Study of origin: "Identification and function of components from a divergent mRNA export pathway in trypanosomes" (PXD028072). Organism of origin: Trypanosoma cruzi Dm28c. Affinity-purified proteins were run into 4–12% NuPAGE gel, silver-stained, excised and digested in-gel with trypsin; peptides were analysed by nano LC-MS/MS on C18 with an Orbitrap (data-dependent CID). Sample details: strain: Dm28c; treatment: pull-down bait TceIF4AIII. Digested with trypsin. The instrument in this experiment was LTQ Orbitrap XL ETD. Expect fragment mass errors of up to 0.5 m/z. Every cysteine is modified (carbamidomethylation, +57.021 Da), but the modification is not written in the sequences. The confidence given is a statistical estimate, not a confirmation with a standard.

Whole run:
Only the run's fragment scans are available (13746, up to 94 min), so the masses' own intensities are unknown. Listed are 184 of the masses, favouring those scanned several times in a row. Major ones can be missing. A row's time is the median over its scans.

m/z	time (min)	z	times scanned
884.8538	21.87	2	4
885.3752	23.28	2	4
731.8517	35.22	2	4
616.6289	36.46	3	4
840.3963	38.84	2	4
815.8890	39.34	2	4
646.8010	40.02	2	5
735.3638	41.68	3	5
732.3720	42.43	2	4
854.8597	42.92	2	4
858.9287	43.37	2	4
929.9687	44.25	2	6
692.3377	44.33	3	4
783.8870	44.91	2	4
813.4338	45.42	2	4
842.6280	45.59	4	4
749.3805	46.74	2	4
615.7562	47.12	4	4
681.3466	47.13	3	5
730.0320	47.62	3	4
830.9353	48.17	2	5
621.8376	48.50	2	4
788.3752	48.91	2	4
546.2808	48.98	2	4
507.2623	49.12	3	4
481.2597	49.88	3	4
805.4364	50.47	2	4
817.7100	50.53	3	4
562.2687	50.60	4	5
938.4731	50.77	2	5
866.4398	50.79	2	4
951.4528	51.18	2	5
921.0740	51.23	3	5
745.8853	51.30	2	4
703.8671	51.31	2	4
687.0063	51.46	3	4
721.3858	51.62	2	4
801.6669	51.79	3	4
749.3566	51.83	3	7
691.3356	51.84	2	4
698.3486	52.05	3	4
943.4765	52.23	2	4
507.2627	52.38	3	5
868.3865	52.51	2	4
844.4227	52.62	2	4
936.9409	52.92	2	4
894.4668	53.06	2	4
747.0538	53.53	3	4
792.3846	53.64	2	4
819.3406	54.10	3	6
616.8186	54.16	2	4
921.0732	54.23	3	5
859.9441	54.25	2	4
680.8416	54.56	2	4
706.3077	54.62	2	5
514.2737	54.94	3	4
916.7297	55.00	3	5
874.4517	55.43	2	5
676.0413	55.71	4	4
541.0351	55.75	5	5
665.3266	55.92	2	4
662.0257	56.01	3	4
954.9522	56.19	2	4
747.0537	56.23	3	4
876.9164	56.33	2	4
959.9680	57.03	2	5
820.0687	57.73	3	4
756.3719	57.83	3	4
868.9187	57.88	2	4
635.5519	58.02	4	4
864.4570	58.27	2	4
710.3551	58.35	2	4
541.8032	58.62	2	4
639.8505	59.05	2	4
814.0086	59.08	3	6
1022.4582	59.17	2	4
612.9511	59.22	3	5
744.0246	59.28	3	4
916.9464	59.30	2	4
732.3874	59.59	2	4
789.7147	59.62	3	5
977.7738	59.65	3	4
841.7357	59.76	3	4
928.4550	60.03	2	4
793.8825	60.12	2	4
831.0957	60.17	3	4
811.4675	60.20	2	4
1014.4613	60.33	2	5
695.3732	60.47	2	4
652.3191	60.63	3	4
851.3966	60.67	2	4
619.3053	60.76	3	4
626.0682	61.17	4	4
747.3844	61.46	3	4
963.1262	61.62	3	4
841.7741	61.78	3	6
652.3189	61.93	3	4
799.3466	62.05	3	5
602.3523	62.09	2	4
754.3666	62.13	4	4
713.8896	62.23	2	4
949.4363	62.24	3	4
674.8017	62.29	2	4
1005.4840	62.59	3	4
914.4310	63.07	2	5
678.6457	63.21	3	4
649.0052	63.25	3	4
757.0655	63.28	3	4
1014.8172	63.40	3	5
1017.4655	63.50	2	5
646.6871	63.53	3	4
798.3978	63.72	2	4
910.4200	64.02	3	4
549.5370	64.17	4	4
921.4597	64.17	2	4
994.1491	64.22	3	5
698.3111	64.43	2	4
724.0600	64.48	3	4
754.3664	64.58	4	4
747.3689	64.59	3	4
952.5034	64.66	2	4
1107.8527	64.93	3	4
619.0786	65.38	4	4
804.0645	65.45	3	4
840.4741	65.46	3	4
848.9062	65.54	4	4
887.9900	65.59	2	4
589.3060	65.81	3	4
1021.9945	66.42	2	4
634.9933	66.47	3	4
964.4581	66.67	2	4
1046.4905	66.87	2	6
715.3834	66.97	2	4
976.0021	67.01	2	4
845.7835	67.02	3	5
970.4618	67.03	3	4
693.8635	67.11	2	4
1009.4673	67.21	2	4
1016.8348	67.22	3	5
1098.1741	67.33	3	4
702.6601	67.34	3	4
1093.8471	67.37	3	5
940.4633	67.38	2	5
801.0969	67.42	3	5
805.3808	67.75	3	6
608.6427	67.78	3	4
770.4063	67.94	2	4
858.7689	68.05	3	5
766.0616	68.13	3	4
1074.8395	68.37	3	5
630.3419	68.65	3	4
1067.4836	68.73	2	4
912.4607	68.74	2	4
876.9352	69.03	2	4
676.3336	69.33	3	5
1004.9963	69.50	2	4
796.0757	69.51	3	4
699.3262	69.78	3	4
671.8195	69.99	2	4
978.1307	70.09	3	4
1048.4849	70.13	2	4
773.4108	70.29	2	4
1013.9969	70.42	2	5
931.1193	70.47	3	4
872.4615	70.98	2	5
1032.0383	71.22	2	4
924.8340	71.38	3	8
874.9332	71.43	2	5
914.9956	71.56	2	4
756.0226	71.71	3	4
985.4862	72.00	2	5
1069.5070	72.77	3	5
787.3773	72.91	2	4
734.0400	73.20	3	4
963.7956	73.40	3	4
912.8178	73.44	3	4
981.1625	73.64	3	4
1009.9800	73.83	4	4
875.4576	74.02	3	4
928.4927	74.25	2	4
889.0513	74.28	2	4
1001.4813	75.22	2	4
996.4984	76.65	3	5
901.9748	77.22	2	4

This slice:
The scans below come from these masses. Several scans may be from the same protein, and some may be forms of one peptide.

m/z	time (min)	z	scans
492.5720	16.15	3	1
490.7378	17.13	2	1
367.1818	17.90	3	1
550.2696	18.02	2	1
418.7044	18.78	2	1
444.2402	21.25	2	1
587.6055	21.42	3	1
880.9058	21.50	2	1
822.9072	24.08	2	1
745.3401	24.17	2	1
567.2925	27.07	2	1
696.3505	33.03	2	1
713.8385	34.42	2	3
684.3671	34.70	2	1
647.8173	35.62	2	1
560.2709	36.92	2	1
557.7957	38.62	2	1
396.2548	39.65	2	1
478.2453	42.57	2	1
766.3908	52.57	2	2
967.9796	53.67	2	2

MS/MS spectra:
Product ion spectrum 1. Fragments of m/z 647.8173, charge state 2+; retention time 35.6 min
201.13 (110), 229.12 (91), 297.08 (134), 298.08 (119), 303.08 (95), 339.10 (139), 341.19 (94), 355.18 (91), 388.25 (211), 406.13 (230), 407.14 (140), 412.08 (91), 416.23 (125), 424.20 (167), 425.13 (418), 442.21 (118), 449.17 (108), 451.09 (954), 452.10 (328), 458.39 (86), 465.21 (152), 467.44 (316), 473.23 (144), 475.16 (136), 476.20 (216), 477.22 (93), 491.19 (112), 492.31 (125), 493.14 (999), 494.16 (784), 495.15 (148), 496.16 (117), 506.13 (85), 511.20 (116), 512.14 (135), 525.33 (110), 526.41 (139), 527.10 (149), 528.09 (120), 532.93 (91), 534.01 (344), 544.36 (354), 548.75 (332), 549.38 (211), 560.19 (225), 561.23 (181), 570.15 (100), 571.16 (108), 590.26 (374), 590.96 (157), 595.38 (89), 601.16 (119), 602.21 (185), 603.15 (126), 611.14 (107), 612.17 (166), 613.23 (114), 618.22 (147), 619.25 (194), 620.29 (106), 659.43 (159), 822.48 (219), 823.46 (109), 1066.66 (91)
Fragment matches: 201.13: a2, 229.12: b2, 303.08: y2, 416.23: y3, 467.44: y7-H2O++, 473.23: b4, 526.41: y4-H2O, 534.01: y8++, 544.36: y4, 590.26: y9++, 618.22: b5-H2O, 659.43: y5, 822.48: y6, 823.46: y6 isotope, 1066.66: y8
Best match: DLDEYDKLQR
Confidence: 99%
Protein: Pre-mRNA-processing factor 19 (C4B63_175g16, A0A2V2UM91)

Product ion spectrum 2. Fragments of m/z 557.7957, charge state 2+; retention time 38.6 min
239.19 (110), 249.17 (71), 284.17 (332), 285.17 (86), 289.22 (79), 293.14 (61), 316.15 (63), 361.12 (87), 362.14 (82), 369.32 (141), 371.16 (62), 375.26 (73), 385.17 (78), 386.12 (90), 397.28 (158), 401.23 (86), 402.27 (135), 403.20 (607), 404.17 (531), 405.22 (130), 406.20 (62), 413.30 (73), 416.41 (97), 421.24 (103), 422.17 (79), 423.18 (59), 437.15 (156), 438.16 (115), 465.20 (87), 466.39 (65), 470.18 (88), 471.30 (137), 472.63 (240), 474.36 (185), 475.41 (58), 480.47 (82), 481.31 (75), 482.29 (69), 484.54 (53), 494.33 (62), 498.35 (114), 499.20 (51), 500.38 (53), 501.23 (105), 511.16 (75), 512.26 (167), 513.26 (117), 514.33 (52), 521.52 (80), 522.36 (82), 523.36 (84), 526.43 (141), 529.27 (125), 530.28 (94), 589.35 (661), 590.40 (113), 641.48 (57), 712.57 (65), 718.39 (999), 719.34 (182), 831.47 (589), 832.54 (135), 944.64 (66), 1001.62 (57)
Fragment matches: 284.17: b3, 289.22: y2, 369.32: a4, 385.17: y3-H2O, 397.28: b4, 403.20: y3, 416.41: y7++, 474.36: y4, 475.41: y4 isotope, 498.35: a5, 501.23: y9++, 526.43: b5, 589.35: y5, 590.40: y5 isotope, 641.48: b6, 712.57: b7, 718.39: y6, 719.34: y6 isotope, 831.47: y7, 832.54: y7 isotope, 944.64: y8, 1001.62: y9
Best match: LGILEDANNR
Confidence: 99%
Protein: Lipophosphoglycan biosynthetic protein (TCDM_03038, V5BKG0)

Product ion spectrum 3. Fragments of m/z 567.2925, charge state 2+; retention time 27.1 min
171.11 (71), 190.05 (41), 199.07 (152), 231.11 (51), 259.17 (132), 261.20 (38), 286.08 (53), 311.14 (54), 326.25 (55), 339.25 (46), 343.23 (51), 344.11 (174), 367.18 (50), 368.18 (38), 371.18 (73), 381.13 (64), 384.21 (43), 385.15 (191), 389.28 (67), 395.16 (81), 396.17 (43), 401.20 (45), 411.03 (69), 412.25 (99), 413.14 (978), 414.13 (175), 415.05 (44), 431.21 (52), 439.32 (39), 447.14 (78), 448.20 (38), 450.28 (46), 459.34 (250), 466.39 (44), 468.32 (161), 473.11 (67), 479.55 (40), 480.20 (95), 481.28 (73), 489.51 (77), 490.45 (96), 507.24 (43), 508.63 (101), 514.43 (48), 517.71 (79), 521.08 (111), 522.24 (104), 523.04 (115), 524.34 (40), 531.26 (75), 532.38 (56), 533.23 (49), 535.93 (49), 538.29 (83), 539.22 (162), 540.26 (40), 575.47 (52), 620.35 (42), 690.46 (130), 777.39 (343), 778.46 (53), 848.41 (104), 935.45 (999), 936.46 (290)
Fragment matches: 171.11: a2, 199.07: b2, 339.25: b4-H2O, 371.18: y3-H2O, 389.28: y3, 459.34: y9-H2O++, 468.32: y9++, 531.26: a6, 575.47: y5, 690.46: y6, 777.39: y7, 778.46: y7 isotope, 848.41: y8, 935.45: y9, 936.46: y9 isotope
Best match: VVSASDDATLR
Confidence: 99%
Protein: Pre-mRNA-processing factor 19 (C4B63_175g16, A0A2V2UM91)

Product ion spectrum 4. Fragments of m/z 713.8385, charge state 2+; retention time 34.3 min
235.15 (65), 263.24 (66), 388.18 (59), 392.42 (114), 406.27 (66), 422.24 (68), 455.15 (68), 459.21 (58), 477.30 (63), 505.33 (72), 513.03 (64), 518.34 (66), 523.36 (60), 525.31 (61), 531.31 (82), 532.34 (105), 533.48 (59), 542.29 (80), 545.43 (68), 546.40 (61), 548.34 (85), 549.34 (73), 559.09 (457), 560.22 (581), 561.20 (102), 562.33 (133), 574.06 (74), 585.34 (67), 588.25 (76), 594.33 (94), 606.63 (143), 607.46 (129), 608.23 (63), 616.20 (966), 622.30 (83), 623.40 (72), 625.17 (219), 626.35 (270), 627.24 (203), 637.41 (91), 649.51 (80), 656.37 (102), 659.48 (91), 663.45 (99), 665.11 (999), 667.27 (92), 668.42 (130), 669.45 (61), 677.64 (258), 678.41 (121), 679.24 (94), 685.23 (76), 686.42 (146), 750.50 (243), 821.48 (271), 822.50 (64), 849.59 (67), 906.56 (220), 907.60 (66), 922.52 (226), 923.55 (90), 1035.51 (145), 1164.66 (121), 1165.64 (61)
Fragment matches: 263.24: b2, 392.42: b3, 477.30: a4, 505.33: b4, 518.34: y9++, 545.43: y4-NH3, 562.33: y4, 649.51: a6, 659.48: b6-H2O, 663.45: y5, 750.50: y6, 821.48: y7, 822.50: y7 isotope, 922.52: y8, 923.55: y8 isotope, 1035.51: y9, 1164.66: y10, 1165.64: y10 isotope
Best match: YVELTASTEEER
Confidence: 99%
Protein: Heterogeneous nuclear ribonucleoprotein H/F (TCDM_07178, V5BF44)

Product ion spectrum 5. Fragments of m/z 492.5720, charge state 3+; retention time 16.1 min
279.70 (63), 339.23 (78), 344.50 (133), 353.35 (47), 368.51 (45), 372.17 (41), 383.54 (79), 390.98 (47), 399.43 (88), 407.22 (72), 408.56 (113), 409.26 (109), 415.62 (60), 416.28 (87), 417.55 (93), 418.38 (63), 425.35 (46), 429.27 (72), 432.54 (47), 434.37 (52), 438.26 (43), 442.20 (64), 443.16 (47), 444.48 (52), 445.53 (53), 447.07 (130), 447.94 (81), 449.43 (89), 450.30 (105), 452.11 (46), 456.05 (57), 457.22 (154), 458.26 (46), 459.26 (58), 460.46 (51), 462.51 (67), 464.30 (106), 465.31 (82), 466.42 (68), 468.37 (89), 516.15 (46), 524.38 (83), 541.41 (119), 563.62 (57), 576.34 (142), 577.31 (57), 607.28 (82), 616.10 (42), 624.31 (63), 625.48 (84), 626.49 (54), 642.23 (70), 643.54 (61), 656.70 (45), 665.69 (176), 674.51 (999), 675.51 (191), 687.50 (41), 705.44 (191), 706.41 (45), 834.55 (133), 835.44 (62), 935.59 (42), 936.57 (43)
Fragment matches: 425.35: b4-NH3, 468.37: y7++, 524.38: b5-NH3, 541.41: b5, 576.34: y4, 577.31: y4 isotope, 665.69: b11++ or y11-H2O++, 674.51: y11++, 705.44: y5, 706.41: y5 isotope, 834.55: y6, 835.44: y6 isotope, 935.59: y7
Best match: KPSEVTEEEYHK
Confidence: 99%
Protein: Lipophosphoglycan biosynthetic protein (TCDM_03038, V5BKG0)

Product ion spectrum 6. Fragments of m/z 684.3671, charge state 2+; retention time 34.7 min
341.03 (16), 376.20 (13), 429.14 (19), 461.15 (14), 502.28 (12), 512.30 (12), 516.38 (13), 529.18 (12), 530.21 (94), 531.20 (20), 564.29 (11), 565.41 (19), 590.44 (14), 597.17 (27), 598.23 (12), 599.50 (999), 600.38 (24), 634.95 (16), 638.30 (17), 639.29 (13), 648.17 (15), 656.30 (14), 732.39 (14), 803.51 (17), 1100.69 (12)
Fragment matches: 516.38: y4, 565.41: b6, 599.50: y11++
Best match: VAPPSLASEQNVR
Confidence: 99%
Protein: Pre-mRNA-processing factor 19 (C4B63_175g16, A0A2V2UM91)

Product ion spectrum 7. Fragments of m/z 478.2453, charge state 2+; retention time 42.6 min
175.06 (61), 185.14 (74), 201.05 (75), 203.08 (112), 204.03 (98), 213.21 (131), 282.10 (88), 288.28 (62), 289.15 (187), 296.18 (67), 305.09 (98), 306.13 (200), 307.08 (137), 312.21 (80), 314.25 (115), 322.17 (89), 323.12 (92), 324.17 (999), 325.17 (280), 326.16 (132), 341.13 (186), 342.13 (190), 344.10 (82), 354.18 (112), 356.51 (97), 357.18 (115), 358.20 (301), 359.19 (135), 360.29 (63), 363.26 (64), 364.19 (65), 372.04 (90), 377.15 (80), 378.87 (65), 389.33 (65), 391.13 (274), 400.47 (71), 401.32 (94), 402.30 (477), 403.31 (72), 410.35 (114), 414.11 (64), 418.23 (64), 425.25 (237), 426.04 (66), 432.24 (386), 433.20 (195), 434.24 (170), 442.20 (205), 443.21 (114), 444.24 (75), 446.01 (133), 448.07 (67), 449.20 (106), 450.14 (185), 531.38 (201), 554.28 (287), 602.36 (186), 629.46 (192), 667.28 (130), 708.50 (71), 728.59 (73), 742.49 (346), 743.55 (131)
Fragment matches: 175.06: y1, 213.21: a2, 289.15: y2, 354.18: b3, 358.20: y6++, 402.30: y3, 403.31: y3 isotope, 425.25: b4, 531.38: y4, 554.28: b5, 602.36: y5, 667.28: b6
Best match: (-17.03)-QEIAEINR
Confidence: 85%
Protein: Keratin, type II cytoskeletal 6A (KRT6A, P02538, Homo sapiens) (or a close relative), a common contaminant

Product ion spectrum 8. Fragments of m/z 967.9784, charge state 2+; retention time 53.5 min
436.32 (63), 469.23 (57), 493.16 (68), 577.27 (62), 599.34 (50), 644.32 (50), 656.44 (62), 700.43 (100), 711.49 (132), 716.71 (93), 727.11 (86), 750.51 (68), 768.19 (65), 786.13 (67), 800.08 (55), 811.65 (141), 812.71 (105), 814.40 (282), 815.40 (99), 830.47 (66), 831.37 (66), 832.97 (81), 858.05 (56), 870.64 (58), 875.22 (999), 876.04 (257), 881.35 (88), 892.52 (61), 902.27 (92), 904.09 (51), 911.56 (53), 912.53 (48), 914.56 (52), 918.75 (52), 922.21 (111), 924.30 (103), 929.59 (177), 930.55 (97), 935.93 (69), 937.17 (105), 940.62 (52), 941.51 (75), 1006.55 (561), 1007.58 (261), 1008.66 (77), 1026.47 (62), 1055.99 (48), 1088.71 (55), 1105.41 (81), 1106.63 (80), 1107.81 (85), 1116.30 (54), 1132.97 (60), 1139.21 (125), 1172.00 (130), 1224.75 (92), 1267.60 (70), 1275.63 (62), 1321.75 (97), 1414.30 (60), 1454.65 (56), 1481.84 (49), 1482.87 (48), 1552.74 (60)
Fragment matches: 436.32: b5-H2O, 711.49: y7, 830.47: b8, 875.22: y17++, 892.52: y9-NH3, 911.56: b9-H2O, 918.75: y18++, 929.59: b9, 930.55: b9 isotope, 1006.55: y10, 1007.58: y10 isotope, 1026.47: b10, 1088.71: y11-NH3, 1224.75: b12, 1321.75: y13, 1481.84: y14, 1482.87: y14 isotope, 1552.74: y15
Best match: VSPVACSEVPVVAFDSSGK
Confidence: 99%
Protein: Pre-mRNA-processing factor 19 (C4B63_175g16, A0A2V2UM91)

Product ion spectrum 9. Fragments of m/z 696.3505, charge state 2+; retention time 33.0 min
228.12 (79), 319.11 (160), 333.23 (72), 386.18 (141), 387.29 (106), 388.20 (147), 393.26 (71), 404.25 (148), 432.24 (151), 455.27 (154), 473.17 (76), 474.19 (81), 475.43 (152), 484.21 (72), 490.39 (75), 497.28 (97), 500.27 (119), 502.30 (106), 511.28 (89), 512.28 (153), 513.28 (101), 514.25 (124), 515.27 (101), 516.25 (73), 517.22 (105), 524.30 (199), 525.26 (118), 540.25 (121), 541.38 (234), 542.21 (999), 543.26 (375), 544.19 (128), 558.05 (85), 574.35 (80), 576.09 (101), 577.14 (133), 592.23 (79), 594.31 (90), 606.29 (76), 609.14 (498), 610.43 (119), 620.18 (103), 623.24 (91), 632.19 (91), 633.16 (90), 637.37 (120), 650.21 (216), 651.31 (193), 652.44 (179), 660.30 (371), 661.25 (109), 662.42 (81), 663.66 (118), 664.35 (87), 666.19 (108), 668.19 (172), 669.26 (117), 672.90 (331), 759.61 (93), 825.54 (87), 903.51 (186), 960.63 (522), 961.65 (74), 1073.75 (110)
Fragment matches: 319.11: b3, 388.20: y3, 404.25: a4, 432.24: b4, 475.43: y4, 660.30: y6, 661.25: y6 isotope, 759.61: y7, 903.51: y9, 960.63: y10, 961.65: y10 isotope, 1073.75: y11
Best match: SCALGGSVNASQIK
Confidence: 99%
Protein: Letm1 RBD domain-containing protein (TCDM_04265, V5DI32)

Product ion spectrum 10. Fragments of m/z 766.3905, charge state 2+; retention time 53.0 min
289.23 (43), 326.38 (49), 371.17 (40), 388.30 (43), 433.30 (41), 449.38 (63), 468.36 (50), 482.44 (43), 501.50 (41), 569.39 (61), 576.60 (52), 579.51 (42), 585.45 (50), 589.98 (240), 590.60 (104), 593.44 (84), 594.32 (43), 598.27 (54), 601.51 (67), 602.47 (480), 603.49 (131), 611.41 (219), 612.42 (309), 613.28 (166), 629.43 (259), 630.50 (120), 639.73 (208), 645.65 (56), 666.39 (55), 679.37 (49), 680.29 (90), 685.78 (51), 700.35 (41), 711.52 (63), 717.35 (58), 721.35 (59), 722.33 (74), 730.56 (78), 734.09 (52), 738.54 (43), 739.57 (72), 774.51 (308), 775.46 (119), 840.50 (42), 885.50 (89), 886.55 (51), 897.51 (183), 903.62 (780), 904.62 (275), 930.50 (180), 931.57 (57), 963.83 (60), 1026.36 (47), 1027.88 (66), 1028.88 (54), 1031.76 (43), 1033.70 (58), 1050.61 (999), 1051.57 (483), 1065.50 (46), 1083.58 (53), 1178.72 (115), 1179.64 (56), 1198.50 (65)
Fragment matches: -
Best match: no peptide assigned

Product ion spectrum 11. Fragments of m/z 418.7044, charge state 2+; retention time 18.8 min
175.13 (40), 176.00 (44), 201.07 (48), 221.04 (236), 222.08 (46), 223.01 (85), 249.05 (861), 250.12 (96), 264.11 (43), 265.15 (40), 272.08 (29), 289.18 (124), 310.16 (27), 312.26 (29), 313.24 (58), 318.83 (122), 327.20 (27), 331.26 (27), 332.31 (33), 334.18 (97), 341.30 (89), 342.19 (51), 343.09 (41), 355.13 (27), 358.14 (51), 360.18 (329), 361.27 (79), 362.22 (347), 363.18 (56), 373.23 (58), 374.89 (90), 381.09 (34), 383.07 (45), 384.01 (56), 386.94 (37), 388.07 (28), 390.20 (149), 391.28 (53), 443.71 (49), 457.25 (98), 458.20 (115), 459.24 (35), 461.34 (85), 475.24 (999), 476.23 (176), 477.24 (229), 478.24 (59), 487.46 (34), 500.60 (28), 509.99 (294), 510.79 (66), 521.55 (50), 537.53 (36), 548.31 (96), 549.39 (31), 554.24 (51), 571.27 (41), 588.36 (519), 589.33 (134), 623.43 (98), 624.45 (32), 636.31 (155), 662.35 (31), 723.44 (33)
Fragment matches: 175.13: y1, 221.04: a2, 249.05: b2, 289.18: y2, 334.18: a3, 360.18: y3, 361.27: y3 isotope, 362.22: b3, 457.25: y4-H2O, 458.20: y4-NH3, 475.24: y4, 476.23: y4 isotope, 477.24: b4, 478.24: b4 isotope, 548.31: b5, 549.39: b5 isotope, 571.27: y5-NH3, 588.36: y5, 589.33: y5 isotope, 662.35: b6
Best match: (-17.03)-QHIDANR
Confidence: 99%
Protein: Heterogeneous nuclear ribonucleoprotein H/F (TCDM_07178, V5BF44)

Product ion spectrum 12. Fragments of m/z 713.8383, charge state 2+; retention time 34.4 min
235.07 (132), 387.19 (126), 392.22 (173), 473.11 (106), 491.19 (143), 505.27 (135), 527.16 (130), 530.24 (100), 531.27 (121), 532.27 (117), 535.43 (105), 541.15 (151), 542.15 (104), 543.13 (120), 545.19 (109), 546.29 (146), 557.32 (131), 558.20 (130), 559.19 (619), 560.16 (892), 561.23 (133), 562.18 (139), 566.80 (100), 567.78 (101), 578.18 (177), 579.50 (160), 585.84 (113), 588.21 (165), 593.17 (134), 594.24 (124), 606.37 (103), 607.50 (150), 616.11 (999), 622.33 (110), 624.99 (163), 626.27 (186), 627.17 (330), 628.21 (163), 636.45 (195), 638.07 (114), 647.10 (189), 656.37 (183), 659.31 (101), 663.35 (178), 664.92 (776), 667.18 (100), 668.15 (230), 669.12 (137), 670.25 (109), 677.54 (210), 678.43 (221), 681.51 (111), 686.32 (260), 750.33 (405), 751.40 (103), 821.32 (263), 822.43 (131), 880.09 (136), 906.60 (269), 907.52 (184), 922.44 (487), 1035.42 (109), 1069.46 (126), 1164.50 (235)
Same precursor as scan 4 and at about the same time. Shared peaks include that scan's b4, y4, y5, y6, y7, y8, y9 and y10.
Fragment matches: 392.22: b3, 505.27: b4, 545.19: y4-NH3, 562.18: y4, 606.37: b5, 659.31: b6-H2O, 663.35: y5, 750.33: y6, 751.40: y6 isotope, 821.32: y7, 822.43: y7 isotope, 922.44: y8, 1035.42: y9, 1164.50: y10
Best match: YVELTASTEEER
Confidence: 99%
Protein: Heterogeneous nuclear ribonucleoprotein H/F (TCDM_07178, V5BF44)

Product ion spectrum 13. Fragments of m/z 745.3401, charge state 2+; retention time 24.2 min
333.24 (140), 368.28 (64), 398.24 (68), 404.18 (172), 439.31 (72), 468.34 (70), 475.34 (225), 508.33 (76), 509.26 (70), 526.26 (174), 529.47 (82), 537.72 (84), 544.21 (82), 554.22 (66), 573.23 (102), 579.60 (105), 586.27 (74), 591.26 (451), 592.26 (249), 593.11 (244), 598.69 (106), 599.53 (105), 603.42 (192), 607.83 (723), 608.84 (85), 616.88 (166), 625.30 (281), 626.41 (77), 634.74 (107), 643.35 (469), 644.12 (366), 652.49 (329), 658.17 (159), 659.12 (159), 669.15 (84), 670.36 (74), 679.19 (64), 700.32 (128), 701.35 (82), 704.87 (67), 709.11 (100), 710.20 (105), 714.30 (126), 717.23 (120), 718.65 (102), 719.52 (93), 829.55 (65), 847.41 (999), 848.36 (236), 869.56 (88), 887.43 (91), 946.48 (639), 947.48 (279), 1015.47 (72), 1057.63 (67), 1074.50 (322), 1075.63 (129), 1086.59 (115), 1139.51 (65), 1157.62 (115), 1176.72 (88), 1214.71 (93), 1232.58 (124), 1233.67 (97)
Fragment matches: 333.24: y3, 398.24: b5-H2O, 404.18: y4, 475.34: y5, 526.26: b6-H2O, 537.72: y10++, 544.21: b6, 586.27: y6-NH3, 603.42: y6, 607.83: y12-H2O++, 616.88: y12++, 625.30: b7-H2O, 643.35: b7, 652.49: y13++, 847.41: y8, 848.36: y8 isotope, 887.43: b9, 946.48: y9, 947.48: y9 isotope, 1015.47: b10, 1057.63: y10-NH3, 1074.50: y10, 1075.63: y10 isotope, 1086.59: b11, 1139.51: b12-H2O, 1157.62: b12 or y11-H2O, 1232.58: y12, 1233.67: y12 isotope
Best match: DAAGTQVDEQAAGEK
Confidence: 99%
Protein: Pre-mRNA-processing factor 19 (C4B63_175g16, A0A2V2UM91)

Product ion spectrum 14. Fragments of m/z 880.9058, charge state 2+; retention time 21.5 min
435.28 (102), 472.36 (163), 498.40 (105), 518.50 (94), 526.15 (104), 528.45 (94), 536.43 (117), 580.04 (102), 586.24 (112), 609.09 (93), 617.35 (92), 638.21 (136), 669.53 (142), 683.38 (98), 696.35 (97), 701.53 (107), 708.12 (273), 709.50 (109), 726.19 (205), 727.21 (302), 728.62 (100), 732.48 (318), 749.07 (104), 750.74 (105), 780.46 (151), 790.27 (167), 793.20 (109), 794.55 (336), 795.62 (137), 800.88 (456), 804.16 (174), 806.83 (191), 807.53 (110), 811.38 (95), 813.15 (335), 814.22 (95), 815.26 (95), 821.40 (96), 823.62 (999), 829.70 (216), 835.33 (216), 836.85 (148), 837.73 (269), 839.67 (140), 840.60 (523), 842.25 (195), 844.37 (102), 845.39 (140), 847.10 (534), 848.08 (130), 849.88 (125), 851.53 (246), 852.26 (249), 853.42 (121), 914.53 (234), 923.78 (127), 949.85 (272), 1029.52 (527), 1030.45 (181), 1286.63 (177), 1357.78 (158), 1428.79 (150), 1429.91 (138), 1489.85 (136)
Fragment matches: 586.24: b6, 732.48: y7, 823.62: y16++, 914.53: b9, 1029.52: b10, 1030.45: b10 isotope, 1286.63: b12, 1357.78: b13 or y14-NH3, 1428.79: b14, 1429.91: b14 isotope, 1489.85: y15
Best match: DRDAAGTQVDEQAAGEK
Confidence: 99%
Protein: Pre-mRNA-processing factor 19 (C4B63_175g16, A0A2V2UM91)

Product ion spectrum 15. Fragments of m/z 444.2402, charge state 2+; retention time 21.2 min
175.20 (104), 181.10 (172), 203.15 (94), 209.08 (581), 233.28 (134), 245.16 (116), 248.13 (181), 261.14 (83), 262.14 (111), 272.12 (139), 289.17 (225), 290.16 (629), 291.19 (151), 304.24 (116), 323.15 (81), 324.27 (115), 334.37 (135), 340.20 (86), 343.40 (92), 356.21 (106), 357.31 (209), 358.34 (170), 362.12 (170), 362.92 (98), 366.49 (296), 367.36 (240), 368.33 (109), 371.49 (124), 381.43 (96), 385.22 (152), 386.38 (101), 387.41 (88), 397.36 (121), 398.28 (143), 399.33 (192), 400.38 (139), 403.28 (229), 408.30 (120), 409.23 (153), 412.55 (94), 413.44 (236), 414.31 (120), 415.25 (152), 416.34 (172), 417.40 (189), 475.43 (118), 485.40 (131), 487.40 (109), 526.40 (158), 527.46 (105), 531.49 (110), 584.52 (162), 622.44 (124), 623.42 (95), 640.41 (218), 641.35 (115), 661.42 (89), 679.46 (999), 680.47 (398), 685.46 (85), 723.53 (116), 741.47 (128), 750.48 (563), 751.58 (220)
Fragment matches: 181.10: a2, 209.08: b2, 248.13: y2 or b3-H2O, 475.43: y4, 526.40: b5, 622.44: y5, 640.41: b6, 641.35: b6 isotope, 679.46: y6, 680.47: y6 isotope, 741.47: b7, 750.48: y7, 751.58: y7 isotope
Best match: HAGFLNTK
Confidence: 99%
Protein: Large ribosomal subunit protein eL28 (O00822)

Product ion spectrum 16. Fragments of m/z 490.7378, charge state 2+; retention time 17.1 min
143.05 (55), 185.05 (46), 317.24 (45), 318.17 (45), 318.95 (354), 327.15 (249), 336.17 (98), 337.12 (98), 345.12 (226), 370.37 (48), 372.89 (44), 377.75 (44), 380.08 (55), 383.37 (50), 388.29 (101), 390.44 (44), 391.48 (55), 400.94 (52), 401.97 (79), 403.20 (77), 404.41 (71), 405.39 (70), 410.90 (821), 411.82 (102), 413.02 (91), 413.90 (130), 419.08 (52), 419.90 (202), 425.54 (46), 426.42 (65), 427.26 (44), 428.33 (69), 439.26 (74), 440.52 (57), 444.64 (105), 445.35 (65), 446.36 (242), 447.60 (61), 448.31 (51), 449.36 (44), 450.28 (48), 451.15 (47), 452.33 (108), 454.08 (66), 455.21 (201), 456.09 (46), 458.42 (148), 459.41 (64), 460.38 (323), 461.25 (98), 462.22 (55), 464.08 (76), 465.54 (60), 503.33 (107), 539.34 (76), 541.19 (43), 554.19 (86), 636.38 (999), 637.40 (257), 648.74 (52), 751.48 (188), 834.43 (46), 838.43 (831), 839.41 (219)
Fragment matches: 143.05: b2, 317.24: a4, 318.95: y6++, 327.15: b4-H2O, 345.12: b4, 410.90: y8-H2O++, 419.90: y8++, 446.36: y9-H2O++, 452.33: y4, 455.21: y9++, 539.34: y5, 636.38: y6, 637.40: y6 isotope, 751.48: y7, 834.43: b9, 838.43: y8, 839.41: y8 isotope
Best match: AASDPSYAAK
Confidence: 99%
Protein: Uncharacterized protein (TCDM_05339, V5AZ24)

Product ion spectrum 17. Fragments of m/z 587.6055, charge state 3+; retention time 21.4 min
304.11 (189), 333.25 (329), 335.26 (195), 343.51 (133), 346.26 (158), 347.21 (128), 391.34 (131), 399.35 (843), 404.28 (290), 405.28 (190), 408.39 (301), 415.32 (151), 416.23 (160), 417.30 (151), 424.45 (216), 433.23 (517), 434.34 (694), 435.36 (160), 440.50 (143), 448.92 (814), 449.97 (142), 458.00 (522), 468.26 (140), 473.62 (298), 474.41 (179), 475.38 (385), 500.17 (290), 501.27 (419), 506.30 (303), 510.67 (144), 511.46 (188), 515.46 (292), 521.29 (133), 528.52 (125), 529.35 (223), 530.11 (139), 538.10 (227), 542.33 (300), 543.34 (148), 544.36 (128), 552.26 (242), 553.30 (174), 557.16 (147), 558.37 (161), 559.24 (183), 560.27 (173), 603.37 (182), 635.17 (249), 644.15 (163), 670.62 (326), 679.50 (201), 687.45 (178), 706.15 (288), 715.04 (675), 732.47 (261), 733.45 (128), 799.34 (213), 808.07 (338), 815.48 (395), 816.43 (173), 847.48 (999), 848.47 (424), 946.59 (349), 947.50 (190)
Compared with scan 13, the neutral mass is about 271.13 Da heavier. The peaks in common include scan 13's y3, y4, y5, y6, y8, y9 and y10++. Moved by the same mass: scan 13's b6 to 815.48 (b8 here).
Fragment matches: 333.25: y3, 404.28: y4, 408.39: b8++, 424.45: y8++, 448.92: b9-H2O++, 458.00: b9++, 475.38: y5, 515.46: b10++, 529.35: b5, 538.10: y10++, 558.37: a6, 603.37: y6, 687.45: b7, 715.04: b14++, 732.47: y7, 733.45: y7 isotope, 808.07: b16++, 815.48: b8, 816.43: b8 isotope, 847.48: y8, 848.47: y8 isotope, 946.59: y9, 947.50: y9 isotope
Best match: DRDAAGTQVDEQAAGEK
Confidence: 99%
Protein: Pre-mRNA-processing factor 19 (C4B63_175g16, A0A2V2UM91)

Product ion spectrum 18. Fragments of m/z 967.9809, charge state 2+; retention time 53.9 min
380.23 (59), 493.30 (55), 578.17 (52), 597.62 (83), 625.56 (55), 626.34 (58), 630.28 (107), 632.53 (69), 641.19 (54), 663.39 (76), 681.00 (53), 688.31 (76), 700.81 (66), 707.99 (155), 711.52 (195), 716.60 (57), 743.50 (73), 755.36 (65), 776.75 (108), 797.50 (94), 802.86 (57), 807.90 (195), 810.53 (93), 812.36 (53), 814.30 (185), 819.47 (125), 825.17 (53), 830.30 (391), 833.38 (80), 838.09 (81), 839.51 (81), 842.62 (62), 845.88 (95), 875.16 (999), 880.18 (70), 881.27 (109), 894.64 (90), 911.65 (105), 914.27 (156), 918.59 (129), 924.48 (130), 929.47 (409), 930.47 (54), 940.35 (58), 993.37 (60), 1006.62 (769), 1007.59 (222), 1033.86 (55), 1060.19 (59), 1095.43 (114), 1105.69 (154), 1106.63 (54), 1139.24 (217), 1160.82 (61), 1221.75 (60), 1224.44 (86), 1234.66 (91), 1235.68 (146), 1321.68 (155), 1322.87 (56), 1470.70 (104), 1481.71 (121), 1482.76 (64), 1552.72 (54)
Same precursor as scan 8 and at about the same time. Shared peaks include that scan's b12, y7, y10, y13, y14, y15, y17++ and y18++.
Fragment matches: 493.30: y5, 711.52: y7, 810.53: y8, 812.36: b8-H2O, 830.30: b8, 875.16: y17++, 911.65: b9-H2O, 918.59: y18++, 929.47: b9, 930.47: b9 isotope, 1006.62: y10, 1007.59: y10 isotope, 1105.69: y11, 1106.63: y11 isotope, 1224.44: b12, 1234.66: y12, 1321.68: y13, 1322.87: y13 isotope, 1481.71: y14, 1482.76: y14 isotope, 1552.72: y15
Best match: VSPVACSEVPVVAFDSSGK
Confidence: 99%
Protein: Pre-mRNA-processing factor 19 (C4B63_175g16, A0A2V2UM91)

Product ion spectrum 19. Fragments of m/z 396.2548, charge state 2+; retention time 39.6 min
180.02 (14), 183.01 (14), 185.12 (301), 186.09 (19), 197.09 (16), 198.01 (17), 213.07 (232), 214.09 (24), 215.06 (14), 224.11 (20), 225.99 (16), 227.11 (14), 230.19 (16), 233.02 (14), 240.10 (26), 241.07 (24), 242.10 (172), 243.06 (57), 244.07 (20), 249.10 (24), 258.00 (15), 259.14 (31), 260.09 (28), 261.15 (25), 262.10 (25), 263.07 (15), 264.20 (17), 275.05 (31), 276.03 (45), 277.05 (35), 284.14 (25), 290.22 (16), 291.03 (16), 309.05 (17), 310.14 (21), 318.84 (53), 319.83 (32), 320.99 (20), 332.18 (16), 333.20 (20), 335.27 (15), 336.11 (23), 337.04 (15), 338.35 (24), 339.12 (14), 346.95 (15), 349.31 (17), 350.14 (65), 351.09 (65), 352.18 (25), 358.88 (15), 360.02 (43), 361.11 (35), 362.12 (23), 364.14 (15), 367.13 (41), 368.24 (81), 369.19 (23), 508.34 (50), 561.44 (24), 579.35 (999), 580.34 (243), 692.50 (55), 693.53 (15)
Fragment matches: 185.12: a2, 213.07: b2, 242.10: y2-H2O, 284.14: b3, 368.24: b4-NH3, 369.19: b4-NH3 isotope, 508.34: y4, 561.44: y5-H2O, 579.35: y5, 580.34: y5 isotope, 692.50: y6, 693.53: y6 isotope
Best match: VIATFIK
Confidence: 90%
Protein: Pre-mRNA-processing factor 19 (C4B63_175g16, A0A2V2UM91)

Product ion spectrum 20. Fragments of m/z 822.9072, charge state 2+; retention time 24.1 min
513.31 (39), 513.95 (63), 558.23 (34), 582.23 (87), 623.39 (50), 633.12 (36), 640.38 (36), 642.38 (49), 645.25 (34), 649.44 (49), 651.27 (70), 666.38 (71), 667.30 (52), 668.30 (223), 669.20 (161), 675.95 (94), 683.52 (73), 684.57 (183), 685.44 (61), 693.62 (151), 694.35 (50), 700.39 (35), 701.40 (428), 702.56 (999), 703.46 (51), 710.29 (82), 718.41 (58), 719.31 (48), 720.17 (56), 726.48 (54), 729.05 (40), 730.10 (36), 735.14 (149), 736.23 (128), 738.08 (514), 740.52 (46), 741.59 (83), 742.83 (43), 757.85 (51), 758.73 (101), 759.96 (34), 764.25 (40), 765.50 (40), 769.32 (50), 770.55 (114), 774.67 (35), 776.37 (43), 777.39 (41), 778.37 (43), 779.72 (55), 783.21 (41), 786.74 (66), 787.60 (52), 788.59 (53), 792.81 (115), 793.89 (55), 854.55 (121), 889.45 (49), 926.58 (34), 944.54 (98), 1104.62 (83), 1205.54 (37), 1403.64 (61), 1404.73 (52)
Fragment matches: 513.31: a6, 642.38: b7, 693.62: y14-H2O++, 701.40: y7, 702.56: y14++, 738.08: y15++, 889.45: y9, 926.58: b10-H2O, 944.54: b10, 1104.62: y11, 1205.54: y12, 1403.64: y14, 1404.73: y14 isotope
Best match: AVAPTTTNSTPPSSDAK
Confidence: 99%
Protein: Pre-mRNA-splicing factor 18 (C4B63_76g136, A0A2V2UYK9)

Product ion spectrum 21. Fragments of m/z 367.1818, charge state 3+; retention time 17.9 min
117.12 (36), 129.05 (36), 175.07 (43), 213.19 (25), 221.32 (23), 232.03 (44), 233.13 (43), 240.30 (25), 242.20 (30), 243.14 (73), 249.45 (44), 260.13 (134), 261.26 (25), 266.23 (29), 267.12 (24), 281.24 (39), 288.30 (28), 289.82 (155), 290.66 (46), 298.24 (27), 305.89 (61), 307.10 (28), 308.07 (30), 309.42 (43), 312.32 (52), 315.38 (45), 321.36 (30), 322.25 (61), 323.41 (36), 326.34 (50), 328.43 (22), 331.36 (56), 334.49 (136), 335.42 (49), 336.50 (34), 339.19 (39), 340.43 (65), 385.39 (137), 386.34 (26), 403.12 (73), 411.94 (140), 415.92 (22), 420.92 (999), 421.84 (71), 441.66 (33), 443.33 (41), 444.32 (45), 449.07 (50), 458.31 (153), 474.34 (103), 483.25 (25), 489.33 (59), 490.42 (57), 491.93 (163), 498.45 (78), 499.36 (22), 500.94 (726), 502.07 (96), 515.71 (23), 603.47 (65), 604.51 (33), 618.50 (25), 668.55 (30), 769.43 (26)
Fragment matches: 260.13: b2, 331.36: b3, 334.49: y9+++, 385.39: y7++, 411.94: y8-H2O++, 420.92: y8++, 489.33: b5, 491.93: y9-H2O++, 498.45: y4, 499.36: y4 isotope, 500.94: y9++, 668.55: y6, 769.43: y7
Best match: VCATGLGHER
Confidence: 99%
Protein: Pre-mRNA-processing factor 19 (C4B63_175g16, A0A2V2UM91)

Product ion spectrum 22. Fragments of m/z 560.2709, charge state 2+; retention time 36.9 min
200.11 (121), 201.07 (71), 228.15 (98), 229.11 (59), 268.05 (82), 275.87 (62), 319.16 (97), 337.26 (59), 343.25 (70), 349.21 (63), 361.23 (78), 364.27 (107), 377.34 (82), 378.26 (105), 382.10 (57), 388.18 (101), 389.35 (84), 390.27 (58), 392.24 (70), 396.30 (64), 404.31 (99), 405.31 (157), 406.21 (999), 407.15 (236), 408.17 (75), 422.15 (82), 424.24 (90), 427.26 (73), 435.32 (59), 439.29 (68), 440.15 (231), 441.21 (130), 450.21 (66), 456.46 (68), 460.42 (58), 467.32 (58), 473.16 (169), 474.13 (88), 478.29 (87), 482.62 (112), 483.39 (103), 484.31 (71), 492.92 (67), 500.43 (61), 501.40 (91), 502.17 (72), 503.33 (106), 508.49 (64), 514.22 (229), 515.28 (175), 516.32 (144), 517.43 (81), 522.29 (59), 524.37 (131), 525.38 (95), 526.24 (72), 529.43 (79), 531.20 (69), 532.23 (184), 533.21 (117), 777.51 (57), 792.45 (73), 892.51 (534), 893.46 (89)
Fragment matches: 200.11: a2, 228.15: b2, 343.25: b3, 503.33: y8++, 777.51: y6, 892.51: y7, 893.46: y7 isotope
Best match: NIDMEQIEK
Confidence: 90%
Protein: Tryptophan--tRNA ligase, cytoplasmic (TCDM_02953, V5B4S5)

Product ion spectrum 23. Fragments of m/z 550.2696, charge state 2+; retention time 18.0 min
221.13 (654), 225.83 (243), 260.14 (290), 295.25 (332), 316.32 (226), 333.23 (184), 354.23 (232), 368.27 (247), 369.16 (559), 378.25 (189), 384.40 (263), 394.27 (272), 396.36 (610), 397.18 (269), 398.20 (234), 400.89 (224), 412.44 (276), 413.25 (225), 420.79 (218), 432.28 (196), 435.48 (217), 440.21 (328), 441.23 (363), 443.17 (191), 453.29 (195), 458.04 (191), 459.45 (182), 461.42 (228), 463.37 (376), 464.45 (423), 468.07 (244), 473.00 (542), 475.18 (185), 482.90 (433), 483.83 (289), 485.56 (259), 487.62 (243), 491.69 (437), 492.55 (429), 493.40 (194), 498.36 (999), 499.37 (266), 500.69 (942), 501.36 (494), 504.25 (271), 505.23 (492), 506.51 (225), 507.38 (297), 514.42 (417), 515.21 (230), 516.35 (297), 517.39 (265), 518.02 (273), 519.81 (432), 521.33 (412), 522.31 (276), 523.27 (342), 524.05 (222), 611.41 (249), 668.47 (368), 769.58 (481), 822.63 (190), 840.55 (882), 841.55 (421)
The same neutral mass as scan 21, in a different charge state and at about the same time. Recurring here: scan 21's b2, y4, y6, y7 and y8++.
Fragment matches: 260.14: b2, 420.79: y8++, 432.28: b4, 441.23: y3, 498.36: y4, 499.37: y4 isotope, 611.41: y5, 668.47: y6, 769.58: y7, 840.55: y8, 841.55: y8 isotope
Best match: VCATGLGHER
Confidence: 99%
Protein: Pre-mRNA-processing factor 19 (C4B63_175g16, A0A2V2UM91)

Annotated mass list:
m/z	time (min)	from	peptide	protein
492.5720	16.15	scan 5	KPSEVTEEEYHK	Lipophosphoglycan biosynthetic protein (V5BKG0)
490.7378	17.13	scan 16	AASDPSYAAK	Uncharacterized protein (V5AZ24)
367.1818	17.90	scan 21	VCATGLGHER	Pre-mRNA-processing factor 19 (A0A2V2UM91)
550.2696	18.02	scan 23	VCATGLGHER	Pre-mRNA-processing factor 19 (A0A2V2UM91)
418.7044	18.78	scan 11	(-17.03)-QHIDANR	Heterogeneous nuclear ribonucleoprotein H/F (V5BF44)
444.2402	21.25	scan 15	HAGFLNTK	Large ribosomal subunit protein eL28 (O00822)
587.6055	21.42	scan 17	DRDAAGTQVDEQAAGEK	Pre-mRNA-processing factor 19 (A0A2V2UM91)
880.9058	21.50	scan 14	DRDAAGTQVDEQAAGEK	Pre-mRNA-processing factor 19 (A0A2V2UM91)
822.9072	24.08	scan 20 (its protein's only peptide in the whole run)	AVAPTTTNSTPPSSDAK	Pre-mRNA-splicing factor 18 (A0A2V2UYK9) (rests on one peptide)
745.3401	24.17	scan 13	DAAGTQVDEQAAGEK	Pre-mRNA-processing factor 19 (A0A2V2UM91)
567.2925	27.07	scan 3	VVSASDDATLR	Pre-mRNA-processing factor 19 (A0A2V2UM91)
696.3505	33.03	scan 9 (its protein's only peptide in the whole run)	SCALGGSVNASQIK	Letm1 RBD domain-containing protein (V5DI32) (rests on one peptide)
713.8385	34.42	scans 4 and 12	YVELTASTEEER	Heterogeneous nuclear ribonucleoprotein H/F (V5BF44)
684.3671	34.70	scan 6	VAPPSLASEQNVR	Pre-mRNA-processing factor 19 (A0A2V2UM91)
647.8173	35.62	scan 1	DLDEYDKLQR	Pre-mRNA-processing factor 19 (A0A2V2UM91)
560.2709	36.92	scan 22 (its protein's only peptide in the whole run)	NIDMEQIEK	Tryptophan--tRNA ligase, cytoplasmic (V5B4S5) (rests on one peptide)
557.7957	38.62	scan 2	LGILEDANNR	Lipophosphoglycan biosynthetic protein (V5BKG0)
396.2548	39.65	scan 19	VIATFIK	Pre-mRNA-processing factor 19 (A0A2V2UM91)
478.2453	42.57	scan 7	(-17.03)-QEIAEINR	KRT6A of Homo sapiens (or a close relative), a contaminant
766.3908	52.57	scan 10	not assigned	-
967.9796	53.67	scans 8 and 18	VSPVACSEVPVVAFDSSGK	Pre-mRNA-processing factor 19 (A0A2V2UM91)

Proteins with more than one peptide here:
- Scans 1, 3, 6, 8, 13, 14, 17, 18, 19, 21 and 23: 8 peptides of Pre-mRNA-processing factor 19 (C4B63_175g16, A0A2V2UM91). These scans cover residues 121-144, 174-183, 190-202, 246-255, 271-281 and 436-454 of its 513 residues.
- Scans 2 and 5: 2 peptides of Lipophosphoglycan biosynthetic protein (TCDM_03038, V5BKG0). These scans cover residues 263-274 and 446-455 of its 762 residues.
- Scans 4, 11 and 12: 2 peptides of Heterogeneous nuclear ribonucleoprotein H/F (TCDM_07178, V5BF44). These scans cover residues 91-109 of its 424 residues.